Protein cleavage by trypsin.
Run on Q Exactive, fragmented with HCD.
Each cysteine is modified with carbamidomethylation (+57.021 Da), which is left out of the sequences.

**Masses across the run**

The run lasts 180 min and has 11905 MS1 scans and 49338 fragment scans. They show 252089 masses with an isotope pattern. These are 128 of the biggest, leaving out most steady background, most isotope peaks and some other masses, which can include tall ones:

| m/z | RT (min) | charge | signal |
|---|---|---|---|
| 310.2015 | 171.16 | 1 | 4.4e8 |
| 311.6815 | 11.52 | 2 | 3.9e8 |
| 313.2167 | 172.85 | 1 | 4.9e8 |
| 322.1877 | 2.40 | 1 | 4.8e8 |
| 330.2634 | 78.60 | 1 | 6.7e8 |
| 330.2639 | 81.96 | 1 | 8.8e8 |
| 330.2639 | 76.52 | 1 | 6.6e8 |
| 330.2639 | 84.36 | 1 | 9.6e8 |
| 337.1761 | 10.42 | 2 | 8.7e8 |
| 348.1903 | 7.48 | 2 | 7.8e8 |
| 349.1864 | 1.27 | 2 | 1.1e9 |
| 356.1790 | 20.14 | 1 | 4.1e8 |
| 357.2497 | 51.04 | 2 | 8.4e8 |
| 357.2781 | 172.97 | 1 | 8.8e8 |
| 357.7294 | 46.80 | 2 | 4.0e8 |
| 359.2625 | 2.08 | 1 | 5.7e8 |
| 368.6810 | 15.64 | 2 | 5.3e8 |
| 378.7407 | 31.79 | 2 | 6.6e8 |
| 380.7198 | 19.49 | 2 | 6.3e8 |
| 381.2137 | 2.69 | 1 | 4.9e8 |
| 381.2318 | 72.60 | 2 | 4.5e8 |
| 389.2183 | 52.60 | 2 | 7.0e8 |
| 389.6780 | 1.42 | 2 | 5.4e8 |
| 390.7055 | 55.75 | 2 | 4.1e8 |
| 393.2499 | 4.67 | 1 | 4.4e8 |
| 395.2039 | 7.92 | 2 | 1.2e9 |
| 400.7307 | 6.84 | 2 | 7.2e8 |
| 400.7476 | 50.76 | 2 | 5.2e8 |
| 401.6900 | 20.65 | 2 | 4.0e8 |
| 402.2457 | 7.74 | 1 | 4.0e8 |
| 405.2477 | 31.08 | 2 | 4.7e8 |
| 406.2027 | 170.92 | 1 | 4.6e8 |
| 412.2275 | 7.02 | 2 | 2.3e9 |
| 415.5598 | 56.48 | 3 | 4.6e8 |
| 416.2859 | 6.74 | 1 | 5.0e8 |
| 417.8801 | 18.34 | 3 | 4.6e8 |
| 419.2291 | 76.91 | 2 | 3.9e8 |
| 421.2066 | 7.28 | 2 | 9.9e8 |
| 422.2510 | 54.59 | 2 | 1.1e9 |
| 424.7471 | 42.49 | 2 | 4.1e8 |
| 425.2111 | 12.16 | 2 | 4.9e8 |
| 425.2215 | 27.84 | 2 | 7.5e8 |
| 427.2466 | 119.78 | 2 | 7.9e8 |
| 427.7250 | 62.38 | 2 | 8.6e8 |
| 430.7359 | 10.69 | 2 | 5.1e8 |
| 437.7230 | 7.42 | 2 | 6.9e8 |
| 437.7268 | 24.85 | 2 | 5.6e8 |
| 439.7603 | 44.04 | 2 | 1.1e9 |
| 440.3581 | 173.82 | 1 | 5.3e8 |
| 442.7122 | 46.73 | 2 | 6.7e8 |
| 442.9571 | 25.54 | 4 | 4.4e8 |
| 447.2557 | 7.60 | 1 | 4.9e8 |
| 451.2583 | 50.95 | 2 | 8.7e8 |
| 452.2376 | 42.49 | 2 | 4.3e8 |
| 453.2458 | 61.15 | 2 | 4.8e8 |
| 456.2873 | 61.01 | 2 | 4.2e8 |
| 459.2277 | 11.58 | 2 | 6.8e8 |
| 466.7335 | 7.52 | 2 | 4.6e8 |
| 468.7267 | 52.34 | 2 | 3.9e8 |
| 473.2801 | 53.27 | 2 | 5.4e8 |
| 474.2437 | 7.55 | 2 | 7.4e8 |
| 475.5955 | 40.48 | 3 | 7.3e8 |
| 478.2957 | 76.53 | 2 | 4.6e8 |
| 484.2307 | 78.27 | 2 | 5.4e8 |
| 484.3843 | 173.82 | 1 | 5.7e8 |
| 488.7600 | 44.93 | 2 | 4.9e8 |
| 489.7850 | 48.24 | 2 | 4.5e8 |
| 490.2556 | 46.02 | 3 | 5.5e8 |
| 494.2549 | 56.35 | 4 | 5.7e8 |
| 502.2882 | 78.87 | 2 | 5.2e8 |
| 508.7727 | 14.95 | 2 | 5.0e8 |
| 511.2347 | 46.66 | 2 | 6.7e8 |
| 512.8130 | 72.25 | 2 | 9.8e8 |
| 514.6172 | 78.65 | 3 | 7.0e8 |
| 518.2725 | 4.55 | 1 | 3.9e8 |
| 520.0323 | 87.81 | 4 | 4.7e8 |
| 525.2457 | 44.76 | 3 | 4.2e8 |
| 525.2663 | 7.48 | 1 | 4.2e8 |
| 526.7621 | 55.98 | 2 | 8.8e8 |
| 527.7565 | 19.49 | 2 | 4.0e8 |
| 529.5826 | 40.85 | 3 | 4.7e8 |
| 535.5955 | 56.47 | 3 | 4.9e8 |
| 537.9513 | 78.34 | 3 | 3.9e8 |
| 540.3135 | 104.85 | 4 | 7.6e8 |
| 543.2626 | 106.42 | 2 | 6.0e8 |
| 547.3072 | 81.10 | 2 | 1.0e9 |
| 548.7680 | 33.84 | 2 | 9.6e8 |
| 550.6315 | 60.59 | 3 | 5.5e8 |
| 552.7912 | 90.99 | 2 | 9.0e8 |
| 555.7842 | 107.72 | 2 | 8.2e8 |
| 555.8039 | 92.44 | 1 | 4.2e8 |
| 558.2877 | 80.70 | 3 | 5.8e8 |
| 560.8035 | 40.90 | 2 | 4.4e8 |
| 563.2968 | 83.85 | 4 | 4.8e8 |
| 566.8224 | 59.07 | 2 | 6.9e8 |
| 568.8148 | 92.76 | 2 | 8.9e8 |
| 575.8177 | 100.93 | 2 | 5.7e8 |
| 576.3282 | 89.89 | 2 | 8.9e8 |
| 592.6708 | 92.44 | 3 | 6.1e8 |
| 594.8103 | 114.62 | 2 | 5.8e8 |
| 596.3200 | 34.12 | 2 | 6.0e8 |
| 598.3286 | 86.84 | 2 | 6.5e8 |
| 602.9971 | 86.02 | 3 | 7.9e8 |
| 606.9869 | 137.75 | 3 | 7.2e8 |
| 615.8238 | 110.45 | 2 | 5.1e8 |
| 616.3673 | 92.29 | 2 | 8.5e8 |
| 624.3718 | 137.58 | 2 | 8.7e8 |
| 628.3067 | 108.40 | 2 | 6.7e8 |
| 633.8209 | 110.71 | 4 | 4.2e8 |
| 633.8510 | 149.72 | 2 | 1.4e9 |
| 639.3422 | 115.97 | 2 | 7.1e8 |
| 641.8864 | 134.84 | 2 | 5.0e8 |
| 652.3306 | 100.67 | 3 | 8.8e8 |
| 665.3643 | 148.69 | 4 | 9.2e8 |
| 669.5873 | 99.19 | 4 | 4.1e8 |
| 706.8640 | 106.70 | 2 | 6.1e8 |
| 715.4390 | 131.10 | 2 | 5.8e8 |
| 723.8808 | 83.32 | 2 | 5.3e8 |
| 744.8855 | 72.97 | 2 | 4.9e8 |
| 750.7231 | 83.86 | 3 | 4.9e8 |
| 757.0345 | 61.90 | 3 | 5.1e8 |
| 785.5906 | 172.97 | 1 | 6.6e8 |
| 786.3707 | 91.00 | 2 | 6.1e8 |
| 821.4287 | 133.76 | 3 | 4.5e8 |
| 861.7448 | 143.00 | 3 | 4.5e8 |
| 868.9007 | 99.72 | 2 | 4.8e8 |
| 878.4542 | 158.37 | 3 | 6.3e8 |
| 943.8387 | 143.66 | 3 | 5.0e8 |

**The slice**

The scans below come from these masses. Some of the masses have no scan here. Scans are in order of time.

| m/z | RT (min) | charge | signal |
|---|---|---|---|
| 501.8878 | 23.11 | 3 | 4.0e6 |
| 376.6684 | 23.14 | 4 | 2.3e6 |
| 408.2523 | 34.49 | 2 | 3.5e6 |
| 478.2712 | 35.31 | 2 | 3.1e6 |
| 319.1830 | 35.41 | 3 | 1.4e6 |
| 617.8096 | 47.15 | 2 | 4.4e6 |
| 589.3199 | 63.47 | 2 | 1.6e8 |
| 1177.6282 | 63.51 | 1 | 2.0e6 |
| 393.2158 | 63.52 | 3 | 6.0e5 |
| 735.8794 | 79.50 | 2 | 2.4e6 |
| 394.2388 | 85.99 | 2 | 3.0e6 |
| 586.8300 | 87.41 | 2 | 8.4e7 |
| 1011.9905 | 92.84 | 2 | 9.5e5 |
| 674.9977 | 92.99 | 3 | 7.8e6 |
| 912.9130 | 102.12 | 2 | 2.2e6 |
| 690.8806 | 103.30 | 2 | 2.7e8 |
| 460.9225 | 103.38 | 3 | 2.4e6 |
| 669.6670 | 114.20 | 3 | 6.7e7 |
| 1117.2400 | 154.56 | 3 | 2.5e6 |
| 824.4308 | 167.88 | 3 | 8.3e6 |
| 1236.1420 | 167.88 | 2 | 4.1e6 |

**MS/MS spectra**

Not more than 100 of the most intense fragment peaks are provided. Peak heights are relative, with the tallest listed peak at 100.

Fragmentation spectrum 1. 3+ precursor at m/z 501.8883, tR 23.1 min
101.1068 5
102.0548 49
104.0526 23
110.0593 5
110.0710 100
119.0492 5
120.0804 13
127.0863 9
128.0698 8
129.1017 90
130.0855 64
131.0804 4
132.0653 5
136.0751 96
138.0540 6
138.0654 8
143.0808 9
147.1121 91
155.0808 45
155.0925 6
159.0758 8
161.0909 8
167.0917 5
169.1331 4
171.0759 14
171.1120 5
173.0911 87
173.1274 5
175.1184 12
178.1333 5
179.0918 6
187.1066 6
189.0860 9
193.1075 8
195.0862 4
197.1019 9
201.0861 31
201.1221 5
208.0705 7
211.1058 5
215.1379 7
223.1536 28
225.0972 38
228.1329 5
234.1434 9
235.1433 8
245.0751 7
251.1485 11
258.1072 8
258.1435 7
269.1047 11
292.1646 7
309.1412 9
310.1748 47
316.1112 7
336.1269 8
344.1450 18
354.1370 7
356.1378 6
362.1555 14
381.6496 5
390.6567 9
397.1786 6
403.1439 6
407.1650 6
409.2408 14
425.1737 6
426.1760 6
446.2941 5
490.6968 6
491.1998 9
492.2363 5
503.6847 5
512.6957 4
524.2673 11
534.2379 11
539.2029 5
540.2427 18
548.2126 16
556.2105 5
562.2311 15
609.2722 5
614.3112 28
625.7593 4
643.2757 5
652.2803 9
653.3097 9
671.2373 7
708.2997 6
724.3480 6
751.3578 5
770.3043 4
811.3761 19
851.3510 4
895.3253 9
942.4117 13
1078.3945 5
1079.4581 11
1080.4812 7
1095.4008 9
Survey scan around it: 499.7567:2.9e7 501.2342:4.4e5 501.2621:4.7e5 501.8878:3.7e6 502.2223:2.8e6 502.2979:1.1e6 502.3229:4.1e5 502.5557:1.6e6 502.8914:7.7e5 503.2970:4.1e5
Matched peaks: 110.0710 [imm(H)], 136.0751 [imm(Y)], 147.1121 [y1], 129.1017 [y1-H2O], 173.0911 [a2], 130.0855 [y1-NH3], 102.0548 [imm(E)], 310.1748 [y2], 225.0972 [internal-SH], 201.0861 [b2], 104.0526 [imm(M)], 811.3761 [y7], 344.1450 [internal-EDV], 540.2427 [y9 2+], 548.2126 [b10 2+], 562.2311 [b5], 409.2408 [y3], 362.1555 [internal-SHH], 942.4117 [y8], 534.2379 [a5], 524.2673 [y4], 269.1047 [internal-HM], 653.3097 [y5], 390.6567 [b7 2+], 491.1998 [internal-ESHH], 197.1019 [internal-SH-CO], 652.2803 [y11 2+], 1095.4008 [b10], 336.1269 [internal-ESH-H2O], 159.0758 [internal-SA], 292.1646 [y2-H2O], 354.1370 [internal-ESH], 245.0751 [internal-ED], 316.1112 [internal-AED], 426.1760 [b8 2+], 425.1737 [b4], 407.1650 [b4-H2O], 397.1786 [a4], 724.3480 [y6], 403.1439 [internal-SAED], 708.2997 [y12-NH3 2+], 490.6968 [b9 2+], 356.1378 [internal-HMS], 101.1068 [imm(K)], 539.2029 [b10-H2O 2+], 381.6496 [b7-H2O 2+], 643.2757 [y11-H2O 2+], 851.3510 [b8], 131.0804 [internal-SA-CO]
Proposed peptides:
- AESHHMSAEDVYK	0.99

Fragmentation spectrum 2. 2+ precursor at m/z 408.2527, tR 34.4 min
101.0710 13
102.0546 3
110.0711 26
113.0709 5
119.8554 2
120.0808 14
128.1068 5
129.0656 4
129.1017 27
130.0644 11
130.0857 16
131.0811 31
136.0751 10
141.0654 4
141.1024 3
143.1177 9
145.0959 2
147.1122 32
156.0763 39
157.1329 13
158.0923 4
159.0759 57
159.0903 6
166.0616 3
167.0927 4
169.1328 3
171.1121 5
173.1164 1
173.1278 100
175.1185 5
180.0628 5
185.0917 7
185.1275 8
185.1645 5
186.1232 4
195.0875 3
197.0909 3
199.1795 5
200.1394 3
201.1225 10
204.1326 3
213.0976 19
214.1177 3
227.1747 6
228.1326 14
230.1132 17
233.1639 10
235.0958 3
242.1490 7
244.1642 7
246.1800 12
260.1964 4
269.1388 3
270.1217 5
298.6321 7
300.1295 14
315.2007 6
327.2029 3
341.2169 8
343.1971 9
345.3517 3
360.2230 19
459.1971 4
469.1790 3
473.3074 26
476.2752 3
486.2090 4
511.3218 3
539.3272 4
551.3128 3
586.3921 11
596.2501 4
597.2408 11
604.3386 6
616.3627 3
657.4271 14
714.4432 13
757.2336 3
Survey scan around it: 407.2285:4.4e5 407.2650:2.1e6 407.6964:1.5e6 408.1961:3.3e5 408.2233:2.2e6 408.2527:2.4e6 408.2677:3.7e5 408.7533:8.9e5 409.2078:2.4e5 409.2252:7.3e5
Matched peaks: 159.0759 [b2], 147.1122 [y1], 131.0811 [a2], 129.1017 [y1-H2O], 473.3074 [y4], 360.2230 [y3], 230.1132 [b3], 130.0857 [y1-NH3], 657.4271 [y6], 714.4432 [y7], 246.1800 [y2], 586.3921 [y5], 343.1971 [b4], 341.2169 [internal-IIN], 242.1490 [internal-GAI], 315.2007 [a4], 141.0654 [b2-H2O], 327.2029 [internal-INV]
Proposed peptides:
- TGAIINVK	0.99

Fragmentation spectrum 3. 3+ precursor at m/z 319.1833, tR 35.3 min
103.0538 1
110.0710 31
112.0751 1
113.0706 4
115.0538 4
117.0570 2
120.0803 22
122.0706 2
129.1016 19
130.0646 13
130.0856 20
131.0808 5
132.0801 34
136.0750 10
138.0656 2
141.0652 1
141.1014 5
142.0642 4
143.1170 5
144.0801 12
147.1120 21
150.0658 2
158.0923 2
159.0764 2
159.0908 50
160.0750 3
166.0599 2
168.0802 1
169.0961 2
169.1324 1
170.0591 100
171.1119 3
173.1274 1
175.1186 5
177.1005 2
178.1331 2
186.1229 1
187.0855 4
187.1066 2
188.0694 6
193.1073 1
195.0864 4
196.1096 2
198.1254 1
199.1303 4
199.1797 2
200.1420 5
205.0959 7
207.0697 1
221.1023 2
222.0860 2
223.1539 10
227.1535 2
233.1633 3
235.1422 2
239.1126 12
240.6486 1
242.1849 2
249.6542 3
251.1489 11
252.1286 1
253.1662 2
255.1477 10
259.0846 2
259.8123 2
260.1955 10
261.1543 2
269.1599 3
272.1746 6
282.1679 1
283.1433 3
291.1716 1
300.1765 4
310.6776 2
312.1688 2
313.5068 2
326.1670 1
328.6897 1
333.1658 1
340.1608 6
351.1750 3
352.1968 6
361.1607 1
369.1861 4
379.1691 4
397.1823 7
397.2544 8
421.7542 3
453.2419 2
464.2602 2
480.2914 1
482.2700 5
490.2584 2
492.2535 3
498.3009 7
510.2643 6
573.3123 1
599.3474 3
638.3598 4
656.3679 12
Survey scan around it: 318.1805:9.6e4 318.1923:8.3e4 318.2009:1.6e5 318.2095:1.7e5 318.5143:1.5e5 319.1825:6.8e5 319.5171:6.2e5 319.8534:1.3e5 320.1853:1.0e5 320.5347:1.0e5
Matched peaks: 159.0908 [imm(W)], 110.0710 [imm(H)], 147.1120 [y1], 130.0856 [y1-NH3], 129.1016 [y1-H2O], 656.3679 [y6], 260.1955 [y2], 397.2544 [y3], 397.1823 [internal-GTTH], 498.3009 [y4], 272.1746 [a2], 352.1968 [internal-THI], 340.1608 [internal-TTH], 300.1765 [y5 2+], 199.1303 [y3 2+], 638.3598 [y6-H2O], 599.3474 [y5], 249.6542 [y4 2+], 313.5068 [prec-NH3 3+], 242.1849 [y2-H2O], 453.2419 [internal-TTHI], 240.6486 [y4-H2O 2+], 480.2914 [y4-H2O], 328.6897 [y6 2+], 291.1716 [y5-H2O 2+]
Proposed peptides:
- WLGTTHIK	0.99

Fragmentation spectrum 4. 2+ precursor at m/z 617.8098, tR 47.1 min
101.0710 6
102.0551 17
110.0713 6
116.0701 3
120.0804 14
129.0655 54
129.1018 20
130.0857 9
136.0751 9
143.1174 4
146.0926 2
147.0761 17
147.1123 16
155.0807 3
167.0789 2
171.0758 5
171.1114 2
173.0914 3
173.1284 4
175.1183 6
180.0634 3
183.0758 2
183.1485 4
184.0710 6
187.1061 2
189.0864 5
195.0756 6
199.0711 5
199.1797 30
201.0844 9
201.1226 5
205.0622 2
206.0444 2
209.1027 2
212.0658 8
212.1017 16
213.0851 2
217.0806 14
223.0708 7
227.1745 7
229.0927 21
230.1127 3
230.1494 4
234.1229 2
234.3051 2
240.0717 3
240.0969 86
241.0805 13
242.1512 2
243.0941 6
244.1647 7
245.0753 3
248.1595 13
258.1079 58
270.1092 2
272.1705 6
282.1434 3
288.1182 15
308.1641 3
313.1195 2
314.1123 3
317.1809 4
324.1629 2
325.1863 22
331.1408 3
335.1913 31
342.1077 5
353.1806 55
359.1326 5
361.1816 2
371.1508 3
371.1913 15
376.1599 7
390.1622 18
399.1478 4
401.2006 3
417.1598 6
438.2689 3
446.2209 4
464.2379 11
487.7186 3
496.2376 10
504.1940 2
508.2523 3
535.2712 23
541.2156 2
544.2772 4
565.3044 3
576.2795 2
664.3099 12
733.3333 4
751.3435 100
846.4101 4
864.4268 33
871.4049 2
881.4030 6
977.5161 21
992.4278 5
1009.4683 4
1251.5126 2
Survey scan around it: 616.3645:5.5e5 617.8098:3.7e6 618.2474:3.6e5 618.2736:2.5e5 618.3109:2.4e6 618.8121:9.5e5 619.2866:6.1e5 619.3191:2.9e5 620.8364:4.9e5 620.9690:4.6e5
Matched peaks: 751.3435 [y7], 240.0969 [b2-H2O], 258.1079 [b2], 353.1806 [b3-H2O], 864.4268 [y8], 335.1913 [y3], 535.2712 [y5], 977.5161 [y9], 129.1018 [y1-H2O], 102.0551 [a1], 147.1123 [y1], 288.1182 [internal-SEA], 371.1913 [b3], 217.0806 [internal-SE], 241.0805 [b2-NH3], 248.1595 [y2], 664.3099 [y6], 464.2379 [y4], 201.0844 [internal-EA], 130.0857 [y1-NH3], 417.1598 [internal-SEAE], 101.0710 [imm(Q)], 189.0864 [internal-ST], 199.0711 [internal-SE-H2O], 201.1226 [internal-IS], 171.0758 [internal-ST-H2O], 230.1494 [y2-H2O], 733.3333 [y7-H2O], 173.1284 [internal-IS-CO], 446.2209 [y4-H2O], 317.1809 [y3-H2O], 846.4101 [y8-H2O], 173.0914 [internal-EA-CO], 230.1127 [a2], 401.2006 [internal-ISEA], 183.0758 [internal-EA-H2O], 270.1092 [internal-SEA-H2O], 242.1512 [internal-QL]
Proposed peptides:
- EQLISEAESTK	0.99
Another precursor seems to contribute: LLQQSGTFGER [z=2] - 175.1183 [y1], 227.1745 [b2], 361.1816 [y3], 508.2523 [y4], 881.4030 [y8], 1009.4683 [y9]

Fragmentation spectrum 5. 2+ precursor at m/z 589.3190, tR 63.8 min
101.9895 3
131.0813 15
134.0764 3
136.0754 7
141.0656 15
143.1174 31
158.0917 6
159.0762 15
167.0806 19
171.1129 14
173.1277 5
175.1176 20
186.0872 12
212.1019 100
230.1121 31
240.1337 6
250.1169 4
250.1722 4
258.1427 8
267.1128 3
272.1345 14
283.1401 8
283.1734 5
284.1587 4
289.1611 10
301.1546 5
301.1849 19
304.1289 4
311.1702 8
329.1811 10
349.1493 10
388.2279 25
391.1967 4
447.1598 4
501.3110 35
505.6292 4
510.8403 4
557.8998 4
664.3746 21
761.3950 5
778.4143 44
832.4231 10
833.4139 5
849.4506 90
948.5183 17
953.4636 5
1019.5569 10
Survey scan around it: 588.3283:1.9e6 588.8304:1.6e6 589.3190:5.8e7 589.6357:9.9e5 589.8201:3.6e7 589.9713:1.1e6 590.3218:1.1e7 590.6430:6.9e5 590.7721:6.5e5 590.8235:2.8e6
Matched peaks: 212.1019 [b3-H2O], 849.4506 [y7], 778.4143 [y6], 501.3110 [y4], 230.1121 [b3], 143.1174 [internal-AV-CO], 388.2279 [y3], 664.3746 [y5], 175.1176 [y1], 301.1849 [a4], 948.5183 [y8], 131.0813 [a2], 141.0656 [b2-H2O], 159.0762 [b2], 171.1129 [internal-AV], 272.1345 [y2-NH3], 186.0872 [internal-AN], 329.1811 [b4], 349.1493 [internal-ANY], 1019.5569 [y9], 289.1611 [y2], 832.4231 [y7-NH3], 258.1427 [internal-SAV], 311.1702 [b4-H2O], 136.0754 [imm(Y)], 240.1337 [internal-SAV-H2O], 158.0917 [y1-NH3], 761.3950 [y6-NH3], 391.1967 [internal-NYL]
Proposed peptides:
- ASAVANYLVNR	0.99

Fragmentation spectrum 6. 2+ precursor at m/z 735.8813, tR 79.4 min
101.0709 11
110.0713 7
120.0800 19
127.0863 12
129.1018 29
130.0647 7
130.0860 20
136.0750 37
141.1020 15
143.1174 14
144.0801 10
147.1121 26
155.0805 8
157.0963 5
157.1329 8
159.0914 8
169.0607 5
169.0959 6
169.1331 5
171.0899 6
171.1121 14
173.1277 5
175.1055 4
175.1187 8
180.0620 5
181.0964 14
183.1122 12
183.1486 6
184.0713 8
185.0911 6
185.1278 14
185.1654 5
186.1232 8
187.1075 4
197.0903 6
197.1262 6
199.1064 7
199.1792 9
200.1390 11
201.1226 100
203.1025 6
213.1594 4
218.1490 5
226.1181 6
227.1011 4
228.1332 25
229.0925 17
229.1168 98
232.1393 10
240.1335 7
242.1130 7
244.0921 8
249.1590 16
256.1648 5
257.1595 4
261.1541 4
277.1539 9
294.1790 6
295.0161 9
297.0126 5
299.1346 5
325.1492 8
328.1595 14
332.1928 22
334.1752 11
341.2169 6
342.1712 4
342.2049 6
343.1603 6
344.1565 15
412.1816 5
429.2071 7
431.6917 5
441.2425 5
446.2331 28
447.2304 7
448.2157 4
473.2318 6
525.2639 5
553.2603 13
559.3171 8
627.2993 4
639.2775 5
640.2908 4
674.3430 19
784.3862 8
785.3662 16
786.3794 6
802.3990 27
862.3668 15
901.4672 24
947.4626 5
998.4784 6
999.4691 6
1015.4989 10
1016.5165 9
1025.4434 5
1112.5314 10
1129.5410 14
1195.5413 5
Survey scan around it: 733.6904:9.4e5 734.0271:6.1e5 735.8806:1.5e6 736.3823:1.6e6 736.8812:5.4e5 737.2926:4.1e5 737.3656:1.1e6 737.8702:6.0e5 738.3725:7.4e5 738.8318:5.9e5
Matched peaks: 201.1226 [a2], 229.1168 [b2], 129.1018 [y1-H2O], 446.2331 [y4], 802.3990 [y7], 147.1121 [y1], 228.1332 [internal-IN], 901.4672 [y8], 332.1928 [y3], 130.0860 [y1-NH3], 674.3430 [y6], 229.0925 [internal-NN], 328.1595 [internal-NNV], 553.2603 [b5-NH3], 101.0709 [imm(Q)], 200.1390 [internal-IN-CO], 1112.5314 [y10-NH3], 244.0921 [internal-QD], 559.3171 [y5], 784.3862 [y7-H2O], 429.2071 [y4-NH3], 343.1603 [internal-VQD], 341.2169 [internal-LIN], 998.4784 [y9-NH3], 441.2425 [internal-INNV], 257.1595 [y2-H2O]
Proposed peptides:
- DLINNVQDLNGQK	0.50
- DLINNVQDINGQK	0.50
The sequence fits with Ile and with Leu.

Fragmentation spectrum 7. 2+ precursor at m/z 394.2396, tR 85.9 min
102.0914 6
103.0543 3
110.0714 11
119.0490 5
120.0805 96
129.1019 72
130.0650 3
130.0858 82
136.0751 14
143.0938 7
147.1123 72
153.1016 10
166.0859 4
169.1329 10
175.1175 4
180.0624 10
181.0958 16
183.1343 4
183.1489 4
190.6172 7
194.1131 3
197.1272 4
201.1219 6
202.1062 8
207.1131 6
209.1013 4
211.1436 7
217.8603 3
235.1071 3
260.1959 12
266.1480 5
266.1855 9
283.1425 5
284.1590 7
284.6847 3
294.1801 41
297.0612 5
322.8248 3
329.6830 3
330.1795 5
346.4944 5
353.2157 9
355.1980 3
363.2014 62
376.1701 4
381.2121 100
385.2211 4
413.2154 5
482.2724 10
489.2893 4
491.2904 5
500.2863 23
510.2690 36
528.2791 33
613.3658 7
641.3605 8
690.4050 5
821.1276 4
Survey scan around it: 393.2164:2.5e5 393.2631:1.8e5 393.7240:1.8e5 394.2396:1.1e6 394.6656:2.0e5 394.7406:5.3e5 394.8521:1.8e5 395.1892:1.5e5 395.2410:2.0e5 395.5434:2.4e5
Matched peaks: nothing assigned
Proposed peptides: unknown

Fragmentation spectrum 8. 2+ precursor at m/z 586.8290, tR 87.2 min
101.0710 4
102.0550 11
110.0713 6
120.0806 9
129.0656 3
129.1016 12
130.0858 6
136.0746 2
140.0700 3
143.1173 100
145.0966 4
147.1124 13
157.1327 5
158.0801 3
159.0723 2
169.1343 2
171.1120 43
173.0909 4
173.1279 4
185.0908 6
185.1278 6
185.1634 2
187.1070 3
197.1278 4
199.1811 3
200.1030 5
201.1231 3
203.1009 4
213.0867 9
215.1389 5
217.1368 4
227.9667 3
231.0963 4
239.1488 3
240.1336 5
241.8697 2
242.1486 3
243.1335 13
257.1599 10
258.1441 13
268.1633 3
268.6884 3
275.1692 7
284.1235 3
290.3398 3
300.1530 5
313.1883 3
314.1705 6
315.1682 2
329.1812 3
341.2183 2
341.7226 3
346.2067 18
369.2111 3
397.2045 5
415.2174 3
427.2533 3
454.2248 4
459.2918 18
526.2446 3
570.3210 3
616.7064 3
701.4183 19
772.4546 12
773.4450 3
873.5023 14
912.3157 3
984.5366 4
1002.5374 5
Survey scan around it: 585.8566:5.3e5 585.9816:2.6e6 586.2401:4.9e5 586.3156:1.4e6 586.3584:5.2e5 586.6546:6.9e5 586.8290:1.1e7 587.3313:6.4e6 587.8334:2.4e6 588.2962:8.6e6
Matched peaks: 143.1173 [a2], 171.1120 [b2], 701.4183 [y6], 346.2067 [y3], 459.2918 [y4], 873.5023 [y8], 243.1335 [internal-LE], 258.1441 [y2-NH3], 147.1124 [y1], 772.4546 [y7], 129.1016 [y1-H2O], 102.0550 [imm(E)], 257.1599 [y2-H2O], 213.0867 [internal-ET-H2O], 275.1692 [y2], 130.0858 [y1-NH3], 314.1705 [internal-ALE], 185.1278 [internal-AL], 157.1327 [internal-AL-CO], 300.1530 [b3], 200.1030 [internal-AQ], 215.1389 [internal-LE-CO], 1002.5374 [y9], 203.1009 [internal-ET-CO], 173.0909 [internal-TA], 231.0963 [internal-ET], 101.0710 [imm(Q)], 984.5366 [y9-H2O], 454.2248 [b5-H2O], 145.0966 [internal-TA-CO], 570.3210 [y5-H2O], 427.2533 [internal-ALEL], 329.1812 [y3-NH3], 415.2174 [internal-LETA], 313.1883 [internal-LAQ]
Proposed peptides:
- GLETALELAQK	0.99

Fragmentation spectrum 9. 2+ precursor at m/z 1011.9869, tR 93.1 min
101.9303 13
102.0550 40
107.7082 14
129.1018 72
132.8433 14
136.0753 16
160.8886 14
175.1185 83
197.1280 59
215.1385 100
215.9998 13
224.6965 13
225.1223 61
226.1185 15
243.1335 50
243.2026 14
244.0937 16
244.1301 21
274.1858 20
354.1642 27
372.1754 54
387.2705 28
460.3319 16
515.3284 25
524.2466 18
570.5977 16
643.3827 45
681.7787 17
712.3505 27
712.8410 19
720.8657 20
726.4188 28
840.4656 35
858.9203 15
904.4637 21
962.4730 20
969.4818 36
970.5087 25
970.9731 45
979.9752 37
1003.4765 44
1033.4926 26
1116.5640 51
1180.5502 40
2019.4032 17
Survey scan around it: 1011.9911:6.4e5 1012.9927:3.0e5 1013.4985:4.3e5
Matched peaks: 215.1385 [a2], 175.1185 [y1], 225.1223 [b2-H2O], 372.1754 [b3], 243.1335 [b2], 643.3827 [y6], 1003.4765 [prec-NH3 2+], 102.0550 [a1], 840.4656 [y8-CH4SO], 387.2705 [y3], 726.4188 [y7-CH4SO], 354.1642 [b3-H2O], 712.3505 [y12 2+], 515.3284 [y4], 904.4637 [y8], 244.1301 [internal-DK], 274.1858 [y2], 244.0937 [internal-EN]
Proposed peptides:
- EIELDDKFENM(+15.99)GAQLVR	0.99

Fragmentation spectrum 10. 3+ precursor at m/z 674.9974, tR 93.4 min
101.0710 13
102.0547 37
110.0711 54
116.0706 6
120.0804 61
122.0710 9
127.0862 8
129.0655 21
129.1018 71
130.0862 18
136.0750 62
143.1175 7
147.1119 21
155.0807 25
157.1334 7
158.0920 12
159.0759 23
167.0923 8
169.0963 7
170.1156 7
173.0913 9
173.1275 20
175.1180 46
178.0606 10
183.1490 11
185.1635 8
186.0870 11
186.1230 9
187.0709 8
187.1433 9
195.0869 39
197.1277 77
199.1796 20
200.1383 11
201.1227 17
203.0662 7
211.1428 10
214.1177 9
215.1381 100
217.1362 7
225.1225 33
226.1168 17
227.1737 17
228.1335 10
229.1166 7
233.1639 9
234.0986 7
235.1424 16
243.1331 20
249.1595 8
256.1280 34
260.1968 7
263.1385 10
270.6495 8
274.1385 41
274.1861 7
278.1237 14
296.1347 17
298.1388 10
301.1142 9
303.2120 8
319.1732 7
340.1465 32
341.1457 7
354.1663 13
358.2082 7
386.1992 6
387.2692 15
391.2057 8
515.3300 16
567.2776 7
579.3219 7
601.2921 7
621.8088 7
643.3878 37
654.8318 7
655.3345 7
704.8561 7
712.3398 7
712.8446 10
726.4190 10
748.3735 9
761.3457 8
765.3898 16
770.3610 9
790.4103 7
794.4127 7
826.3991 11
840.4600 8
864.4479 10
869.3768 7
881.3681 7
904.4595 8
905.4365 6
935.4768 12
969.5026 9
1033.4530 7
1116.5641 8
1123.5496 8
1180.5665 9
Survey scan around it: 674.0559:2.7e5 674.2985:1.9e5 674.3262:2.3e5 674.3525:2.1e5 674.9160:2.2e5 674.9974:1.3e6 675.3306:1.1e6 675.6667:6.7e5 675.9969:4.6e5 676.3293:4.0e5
The same neutral mass as scan 9, in a different charge state and at about the same time. Recurring here: scan 9's b2, y1, y2, y3, y4, y6, y8 and y12 2+.
Matched peaks: 215.1381 [a2], 120.0804 [imm(F)], 175.1180 [y1], 643.3878 [y6], 102.0547 [a1], 225.1225 [b2-H2O], 243.1331 [b2], 515.3300 [y4], 387.2692 [y3], 101.0710 [imm(Q)], 354.1663 [b3-H2O], 158.0920 [y1-NH3], 826.3991 [y14 2+], 712.8446 [y12 2+ M+1], 726.4190 [y7-CH4SO], 1180.5665 [y10], 969.5026 [y9-CH4SO], 840.4600 [y8-CH4SO], 761.3457 [y13-NH3 2+], 904.4595 [y8], 274.1861 [y2], 655.3345 [y11 2+ M+1], 654.8318 [y11 2+], 790.4103 [y7], 712.3398 [y12 2+]
Proposed peptides:
- EIELDDKFENM(+15.99)GAQLVR	0.99

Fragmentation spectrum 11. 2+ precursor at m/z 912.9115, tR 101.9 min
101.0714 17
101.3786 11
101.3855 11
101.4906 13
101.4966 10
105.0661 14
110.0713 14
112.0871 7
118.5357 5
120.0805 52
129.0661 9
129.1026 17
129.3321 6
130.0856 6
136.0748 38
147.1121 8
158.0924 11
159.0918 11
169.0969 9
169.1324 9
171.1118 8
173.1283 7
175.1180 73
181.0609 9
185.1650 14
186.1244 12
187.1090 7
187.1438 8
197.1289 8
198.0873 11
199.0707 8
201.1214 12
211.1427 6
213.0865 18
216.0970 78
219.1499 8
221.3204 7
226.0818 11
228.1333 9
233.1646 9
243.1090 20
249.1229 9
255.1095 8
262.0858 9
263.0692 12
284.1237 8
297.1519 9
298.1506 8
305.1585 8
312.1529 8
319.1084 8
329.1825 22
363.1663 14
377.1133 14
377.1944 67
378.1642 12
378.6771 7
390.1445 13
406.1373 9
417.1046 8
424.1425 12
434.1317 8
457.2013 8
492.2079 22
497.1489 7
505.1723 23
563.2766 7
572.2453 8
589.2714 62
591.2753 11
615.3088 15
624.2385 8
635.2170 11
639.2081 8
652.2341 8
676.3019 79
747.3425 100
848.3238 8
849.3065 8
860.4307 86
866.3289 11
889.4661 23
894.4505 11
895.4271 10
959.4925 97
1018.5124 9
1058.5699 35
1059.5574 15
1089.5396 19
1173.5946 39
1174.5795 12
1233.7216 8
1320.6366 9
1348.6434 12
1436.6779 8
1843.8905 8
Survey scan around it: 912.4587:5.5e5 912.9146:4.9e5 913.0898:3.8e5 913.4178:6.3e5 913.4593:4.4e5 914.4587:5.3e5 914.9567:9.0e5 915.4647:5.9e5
Matched peaks: 747.3425 [y7], 959.4925 [y9], 860.4307 [y8], 676.3019 [y6], 175.1180 [y1], 377.1944 [y3], 589.2714 [y5], 120.0805 [imm(F)], 1173.5946 [y11], 1058.5699 [y10], 505.1723 [b5], 243.1090 [b3], 213.0865 [internal-PD], 101.0714 [a2], 377.1133 [internal-NM(+15.99)D], 390.1445 [b4], 263.0692 [internal-M(+15.99)D], 866.3289 [b8], 635.2170 [b6-NH3], 158.0924 [y1-NH3], 226.0818 [b3-NH3], 262.0858 [internal-NM(+15.99)], 1320.6366 [y12], 129.0661 [b2], 652.2341 [b6], 848.3238 [b8-H2O], 572.2453 [y5-NH3], 284.1237 [internal-PDA], 849.3065 [b8-NH3], 434.1317 [internal-GNM(+15.99)D], 624.2385 [a6], 319.1084 [internal-GNM(+15.99)], 112.0871 [imm(R-NH3)]
Proposed peptides:
- AGNM(+15.99)DFDVVIASPDAMR	0.99

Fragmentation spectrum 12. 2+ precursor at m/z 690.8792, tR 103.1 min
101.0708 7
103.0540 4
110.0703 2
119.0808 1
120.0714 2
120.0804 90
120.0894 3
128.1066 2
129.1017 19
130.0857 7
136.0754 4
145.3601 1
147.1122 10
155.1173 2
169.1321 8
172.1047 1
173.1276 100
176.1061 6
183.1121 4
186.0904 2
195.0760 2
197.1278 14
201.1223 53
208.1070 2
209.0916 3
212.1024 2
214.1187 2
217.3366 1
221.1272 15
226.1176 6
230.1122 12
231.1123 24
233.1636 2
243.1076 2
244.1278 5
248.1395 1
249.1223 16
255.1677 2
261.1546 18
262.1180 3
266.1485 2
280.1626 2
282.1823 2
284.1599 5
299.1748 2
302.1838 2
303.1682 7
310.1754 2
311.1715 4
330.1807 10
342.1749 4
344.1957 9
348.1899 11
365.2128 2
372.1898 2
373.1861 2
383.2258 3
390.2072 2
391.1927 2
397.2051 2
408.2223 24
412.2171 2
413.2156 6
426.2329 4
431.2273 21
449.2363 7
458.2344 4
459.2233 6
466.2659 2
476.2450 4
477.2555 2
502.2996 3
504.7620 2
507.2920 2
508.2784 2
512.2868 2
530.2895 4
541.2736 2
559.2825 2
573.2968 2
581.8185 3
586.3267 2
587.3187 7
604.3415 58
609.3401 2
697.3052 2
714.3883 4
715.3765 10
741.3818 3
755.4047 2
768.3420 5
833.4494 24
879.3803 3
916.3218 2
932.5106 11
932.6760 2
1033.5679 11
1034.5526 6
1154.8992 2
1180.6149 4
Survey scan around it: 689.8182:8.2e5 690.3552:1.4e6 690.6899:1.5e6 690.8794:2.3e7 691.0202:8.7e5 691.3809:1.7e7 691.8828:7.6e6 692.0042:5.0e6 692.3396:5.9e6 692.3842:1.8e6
Matched peaks: 173.1276 [a2], 120.0804 [imm(F)], 604.3415 [y5], 201.1223 [b2], 408.2223 [y3], 833.4494 [y7], 231.1123 [internal-FT-H2O], 431.2273 [b4-H2O], 129.1017 [y1-H2O], 261.1546 [y2], 249.1223 [internal-FT], 221.1272 [internal-FT-CO], 197.1278 [internal-PV], 230.1122 [internal-TQ], 1033.5679 [y9], 348.1899 [b3], 932.5106 [y8], 147.1122 [y1], 330.1807 [b3-H2O], 715.3765 [y6-NH3], 344.1957 [internal-PVF], 169.1321 [internal-PV-CO], 101.0708 [imm(Q)], 449.2363 [b4], 130.0857 [y1-NH3], 587.3187 [y5-NH3], 226.1176 [internal-QP], 244.1278 [y2-NH3], 458.2344 [internal-PVFN], 183.1121 [b2-H2O], 530.2895 [b5-H2O], 426.2329 [internal-VTQP], 581.8185 [y10-H2O 2+], 262.1180 [internal-FN], 508.2784 [y9-H2O 2+], 391.1927 [y3-NH3], 507.2920 [y4], 212.1024 [internal-TQ-H2O]
Proposed peptides:
- SLFTVTQPVFNK	0.99

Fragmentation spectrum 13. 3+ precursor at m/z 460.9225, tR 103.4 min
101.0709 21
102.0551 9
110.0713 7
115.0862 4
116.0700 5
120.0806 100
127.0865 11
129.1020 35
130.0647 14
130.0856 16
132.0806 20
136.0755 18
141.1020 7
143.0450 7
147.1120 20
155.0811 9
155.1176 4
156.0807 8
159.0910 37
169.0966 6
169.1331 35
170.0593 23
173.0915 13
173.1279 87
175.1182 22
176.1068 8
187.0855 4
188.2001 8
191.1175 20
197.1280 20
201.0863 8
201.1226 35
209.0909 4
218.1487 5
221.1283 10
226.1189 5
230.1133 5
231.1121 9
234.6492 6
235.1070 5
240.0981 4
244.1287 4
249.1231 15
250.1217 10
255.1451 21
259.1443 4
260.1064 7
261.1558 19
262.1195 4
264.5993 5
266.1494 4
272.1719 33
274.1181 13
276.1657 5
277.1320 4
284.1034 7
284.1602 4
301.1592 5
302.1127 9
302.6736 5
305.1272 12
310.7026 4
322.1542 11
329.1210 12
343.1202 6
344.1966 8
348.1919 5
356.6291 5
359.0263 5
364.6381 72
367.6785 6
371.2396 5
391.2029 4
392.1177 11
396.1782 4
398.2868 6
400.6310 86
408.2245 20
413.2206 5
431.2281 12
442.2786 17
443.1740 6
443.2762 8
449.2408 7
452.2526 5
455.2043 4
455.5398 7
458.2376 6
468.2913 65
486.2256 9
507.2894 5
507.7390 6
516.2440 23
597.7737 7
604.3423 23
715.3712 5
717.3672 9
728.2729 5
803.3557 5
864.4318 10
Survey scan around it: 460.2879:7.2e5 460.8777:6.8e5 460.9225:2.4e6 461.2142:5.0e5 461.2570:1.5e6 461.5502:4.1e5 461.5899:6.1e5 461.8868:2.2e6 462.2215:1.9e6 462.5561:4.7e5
The same neutral mass as scan 12, at another charge and at about the same time. Recurring here: that scan's b2, b3, b4, y1, y2, y3, y4 and y5.
Matched peaks: 120.0806 [imm(F)], 173.1279 [a2], 129.1020 [y1-H2O], 201.1226 [b2], 604.3423 [y5], 101.0709 [imm(Q)], 147.1120 [y1], 408.2245 [y3], 261.1558 [y2], 130.0856 [y1-NH3], 431.2281 [b4-H2O], 344.1966 [internal-PVF], 449.2408 [b4], 458.2376 [internal-PVFN], 507.2894 [y4], 715.3712 [y6-NH3], 348.1919 [b3], 302.6736 [y5 2+], 391.2029 [y3-NH3], 244.1287 [y2-NH3]
Proposed peptides:
- SLFTVTQPVFNK	0.99

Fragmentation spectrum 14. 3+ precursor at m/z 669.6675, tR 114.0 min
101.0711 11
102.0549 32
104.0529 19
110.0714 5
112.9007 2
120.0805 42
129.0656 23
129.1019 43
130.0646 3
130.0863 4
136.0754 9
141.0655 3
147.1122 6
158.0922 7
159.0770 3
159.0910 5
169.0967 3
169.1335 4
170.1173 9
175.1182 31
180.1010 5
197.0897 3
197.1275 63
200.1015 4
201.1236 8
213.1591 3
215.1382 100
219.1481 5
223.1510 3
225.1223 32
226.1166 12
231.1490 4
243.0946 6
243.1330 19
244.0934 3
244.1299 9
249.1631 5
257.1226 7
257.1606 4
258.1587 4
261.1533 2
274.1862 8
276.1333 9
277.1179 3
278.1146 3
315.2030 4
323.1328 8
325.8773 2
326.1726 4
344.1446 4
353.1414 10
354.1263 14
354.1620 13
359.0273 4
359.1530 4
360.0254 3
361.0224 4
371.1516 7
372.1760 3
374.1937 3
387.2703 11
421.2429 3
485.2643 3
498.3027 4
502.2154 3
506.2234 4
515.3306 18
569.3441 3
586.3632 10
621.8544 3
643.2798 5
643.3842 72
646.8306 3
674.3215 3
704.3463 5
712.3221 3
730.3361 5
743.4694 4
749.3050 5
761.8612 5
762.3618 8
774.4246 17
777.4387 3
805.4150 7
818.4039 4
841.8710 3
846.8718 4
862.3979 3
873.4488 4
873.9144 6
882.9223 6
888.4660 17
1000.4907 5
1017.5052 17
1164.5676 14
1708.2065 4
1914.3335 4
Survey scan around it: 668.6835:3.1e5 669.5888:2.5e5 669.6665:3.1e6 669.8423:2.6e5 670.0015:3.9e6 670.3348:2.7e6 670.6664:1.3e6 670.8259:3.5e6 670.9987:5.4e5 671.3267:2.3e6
Relative to scan 9, this peptide measures about 15.98 Da lighter. The peaks in common include scan 9's b2, b3, y1, y2, y3, y4 and y6. Shifted by that mass, divided by the ion's charge: scan 9's y8 to 888.4660, y12 2+ to 704.3463.
Matched peaks: 215.1382 [a2], 643.3842 [y6], 120.0805 [imm(F)], 225.1223 [b2-H2O], 102.0549 [a1], 175.1182 [y1], 129.0656 [internal-GA], 104.0529 [imm(M)], 243.1330 [b2], 515.3306 [y4], 888.4660 [y8], 1017.5052 [y9], 774.4246 [y7], 1164.5676 [y10], 354.1620 [b3-H2O], 101.0711 [imm(Q)], 387.2703 [y3], 586.3632 [y5], 244.1299 [internal-DK], 274.1862 [y2], 762.3618 [y13 2+ M+1], 158.0922 [y1-NH3], 257.1226 [internal-GAQ], 882.9223 [y15 2+], 873.9144 [y15-H2O 2+], 1000.4907 [y9-NH3], 761.8612 [y13 2+], 704.3463 [y12 2+], 818.4039 [y14 2+], 506.2234 [internal-DDKF], 200.1015 [internal-AQ], 257.1606 [y2-NH3], 359.1530 [internal-DDK], 498.3027 [y4-NH3], 344.1446 [internal-LDD], 485.2643 [b4], 372.1760 [b3], 646.8306 [y11 2+], 569.3441 [y5-NH3], 277.1179 [internal-FE], 244.0934 [internal-EN], 213.1591 [internal-LV]
Proposed peptides:
- EIELDDKFENMGAQLVR	0.99

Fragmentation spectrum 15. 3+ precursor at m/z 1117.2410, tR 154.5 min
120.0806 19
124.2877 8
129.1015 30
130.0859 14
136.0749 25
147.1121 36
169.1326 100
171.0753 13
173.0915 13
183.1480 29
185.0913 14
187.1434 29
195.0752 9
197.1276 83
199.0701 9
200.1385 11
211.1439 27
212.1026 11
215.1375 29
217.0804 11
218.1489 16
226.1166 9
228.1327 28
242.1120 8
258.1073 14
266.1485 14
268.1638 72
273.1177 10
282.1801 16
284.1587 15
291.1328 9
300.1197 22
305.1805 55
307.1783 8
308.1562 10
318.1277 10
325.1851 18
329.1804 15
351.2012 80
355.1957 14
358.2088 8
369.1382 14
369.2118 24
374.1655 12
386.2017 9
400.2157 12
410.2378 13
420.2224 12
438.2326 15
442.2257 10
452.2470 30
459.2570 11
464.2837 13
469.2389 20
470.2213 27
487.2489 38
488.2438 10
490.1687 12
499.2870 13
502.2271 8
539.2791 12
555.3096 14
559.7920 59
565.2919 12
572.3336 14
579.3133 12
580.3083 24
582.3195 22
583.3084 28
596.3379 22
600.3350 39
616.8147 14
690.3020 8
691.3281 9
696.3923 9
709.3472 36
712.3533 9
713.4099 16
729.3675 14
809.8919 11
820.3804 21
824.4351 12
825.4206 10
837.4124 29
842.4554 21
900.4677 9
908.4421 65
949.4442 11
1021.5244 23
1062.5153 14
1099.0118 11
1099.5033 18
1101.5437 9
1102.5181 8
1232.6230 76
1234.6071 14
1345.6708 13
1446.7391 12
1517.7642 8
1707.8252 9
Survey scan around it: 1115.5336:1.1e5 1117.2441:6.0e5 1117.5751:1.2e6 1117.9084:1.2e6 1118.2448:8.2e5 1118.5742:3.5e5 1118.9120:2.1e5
Matched peaks: 197.1276 [b2-H2O], 1232.6230 [y11], 268.1638 [internal-PVA], 908.4421 [y8], 559.7920 [y10 2+], 305.1805 [y3], 600.3350 [b6], 487.2489 [b5], 147.1121 [y1], 709.3472 [y6], 129.1015 [y1-H2O], 452.2470 [y4], 837.4124 [y7], 215.1375 [b2], 183.1480 [internal-PL-CO], 187.1434 [a2], 583.3084 [b6-NH3], 228.1327 [internal-NI], 211.1439 [internal-PL], 470.2213 [b5-NH3], 136.0749 [imm(Y)], 580.3083 [y5], 369.2118 [internal-PVAT], 1021.5244 [y9], 582.3195 [b6-H2O], 300.1197 [internal-SET-H2O], 596.3379 [internal-PVATLN], 820.3804 [y7-NH3], 842.4554 [b8], 469.2389 [b5-H2O], 120.0806 [imm(F)], 325.1851 [internal-LNP], 282.1801 [internal-PLA], 218.1489 [y2], 713.4099 [b7], 329.1804 [internal-TNI], 284.1587 [internal-SPV], 185.0913 [internal-SP], 266.1485 [internal-SPV-H2O], 130.0859 [y1-NH3], 616.8147 [y11 2+], 258.1073 [internal-QE], 572.3336 [a6], 355.1957 [b4-H2O], 410.2378 [internal-PLAQ], 173.0915 [internal-AT], 374.1655 [internal-TGTN], 539.2791 [internal-PLAQE], 1446.7391 [y13], 400.2157 [internal-ATLN], 217.0804 [internal-SE], 200.1385 [y2-H2O], 212.1026 [internal-NP], 459.2570 [a5], 442.2257 [internal-LAQE], 273.1177 [internal-GTN], 318.1277 [internal-SET], 1101.5437 [b11-H2O], 696.3923 [b7-NH3], 386.2017 [internal-GTNI], 199.0701 [internal-SE-H2O]
Proposed peptides:
- ITGTNILEGYGLSETSPVATLNPLAQEQFSAK	0.99

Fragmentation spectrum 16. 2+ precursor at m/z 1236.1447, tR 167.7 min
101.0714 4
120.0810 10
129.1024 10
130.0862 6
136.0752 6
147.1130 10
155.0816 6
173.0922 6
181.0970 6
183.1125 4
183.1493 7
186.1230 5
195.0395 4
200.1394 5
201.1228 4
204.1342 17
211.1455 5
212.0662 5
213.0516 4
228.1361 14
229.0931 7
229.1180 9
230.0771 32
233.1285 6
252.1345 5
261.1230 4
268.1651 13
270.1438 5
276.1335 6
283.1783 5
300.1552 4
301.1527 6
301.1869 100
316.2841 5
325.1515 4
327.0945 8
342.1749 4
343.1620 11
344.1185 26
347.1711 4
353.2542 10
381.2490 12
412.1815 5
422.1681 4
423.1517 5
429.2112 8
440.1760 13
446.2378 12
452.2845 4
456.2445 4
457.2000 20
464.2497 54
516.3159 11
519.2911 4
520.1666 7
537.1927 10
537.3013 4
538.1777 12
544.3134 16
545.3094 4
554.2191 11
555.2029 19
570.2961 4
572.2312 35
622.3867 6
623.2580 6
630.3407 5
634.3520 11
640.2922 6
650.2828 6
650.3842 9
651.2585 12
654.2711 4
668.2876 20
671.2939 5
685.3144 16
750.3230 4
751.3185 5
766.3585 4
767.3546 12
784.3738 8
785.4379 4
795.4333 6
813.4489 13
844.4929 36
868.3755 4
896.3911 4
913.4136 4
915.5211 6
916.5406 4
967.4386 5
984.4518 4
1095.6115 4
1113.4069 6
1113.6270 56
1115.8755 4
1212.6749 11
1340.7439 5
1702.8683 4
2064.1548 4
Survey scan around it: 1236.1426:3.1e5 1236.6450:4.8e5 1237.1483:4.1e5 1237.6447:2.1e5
Matched peaks: 301.1869 [y3], 1113.6270 [y11], 464.2497 [y4], 844.4929 [y8], 572.2312 [b5], 230.0771 [b2], 344.1185 [b3], 457.2000 [b4], 668.2876 [b6-NH3], 555.2029 [b5-NH3], 204.1342 [y2], 685.3144 [b6], 544.3134 [internal-PLGIY], 268.1651 [internal-PLG], 440.1760 [b4-NH3], 767.3546 [b7-NH3], 446.2378 [y4-H2O], 381.2490 [internal-PLGI], 1212.6749 [y12], 634.3520 [y6], 343.1620 [internal-NLD], 554.2191 [b5-H2O], 120.0810 [imm(F)], 147.1130 [y1], 129.1024 [y1-H2O], 229.1180 [internal-LD], 327.0945 [b3-NH3], 784.3738 [b7], 229.0931 [internal-NN], 183.1493 [internal-PL-CO], 155.0816 [internal-PG], 173.0922 [internal-TA], 136.0752 [imm(Y)], 276.1335 [internal-FQ], 915.5211 [y9], 130.0862 [y1-NH3], 233.1285 [internal-YP-CO], 211.1455 [internal-PL], 186.1230 [y2-H2O], 252.1345 [internal-PTA-H2O], 967.4386 [b9-NH3], 212.0662 [b2-H2O], 270.1438 [internal-PTA], 1340.7439 [y13], 347.1711 [internal-AFQ], 913.4136 [b8], 342.1749 [internal-NNL], 537.3013 [internal-PTAPLG], 213.0516 [b2-NH3], 101.0714 [imm(Q)], 261.1230 [internal-YP], 1095.6115 [y11-H2O], 201.1228 [internal-LD-CO], 984.4518 [b9], 766.3585 [b7-H2O], 456.2445 [internal-NLDI], 896.3911 [b8-NH3], 300.1552 [internal-VEA]
Proposed peptides:
- DNNLDIVEAFQVPTAPLGIYPGK	0.98

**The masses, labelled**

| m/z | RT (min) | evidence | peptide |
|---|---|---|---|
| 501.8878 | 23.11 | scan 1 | AESHHMSAEDVYK |
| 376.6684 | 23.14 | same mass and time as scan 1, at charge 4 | AESHHMSAEDVYK |
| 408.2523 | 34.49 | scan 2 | TGAIINVK |
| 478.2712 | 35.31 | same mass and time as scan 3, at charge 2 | WLGTTHIK |
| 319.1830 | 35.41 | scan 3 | WLGTTHIK |
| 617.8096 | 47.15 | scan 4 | EQLISEAESTK |
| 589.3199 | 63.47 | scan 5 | ASAVANYLVNR |
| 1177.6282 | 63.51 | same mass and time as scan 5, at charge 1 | ASAVANYLVNR |
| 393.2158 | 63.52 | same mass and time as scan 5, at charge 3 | ASAVANYLVNR |
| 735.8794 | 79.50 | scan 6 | DLINNVQDLNGQK (I or L uncertain) |
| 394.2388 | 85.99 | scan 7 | unknown |
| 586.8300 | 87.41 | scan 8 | GLETALELAQK |
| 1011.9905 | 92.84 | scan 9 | EIELDDKFENM(+15.99)GAQLVR |
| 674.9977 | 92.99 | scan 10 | EIELDDKFENM(+15.99)GAQLVR |
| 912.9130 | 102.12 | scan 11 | AGNM(+15.99)DFDVVIASPDAMR |
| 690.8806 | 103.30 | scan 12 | SLFTVTQPVFNK |
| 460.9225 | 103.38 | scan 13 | SLFTVTQPVFNK |
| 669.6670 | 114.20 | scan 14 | EIELDDKFENMGAQLVR |
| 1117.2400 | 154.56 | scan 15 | ITGTNILEGYGLSETSPVATLNPLAQEQFSAK |
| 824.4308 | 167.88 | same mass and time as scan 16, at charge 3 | DNNLDIVEAFQVPTAPLGIYPGK |
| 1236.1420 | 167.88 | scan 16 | DNNLDIVEAFQVPTAPLGIYPGK |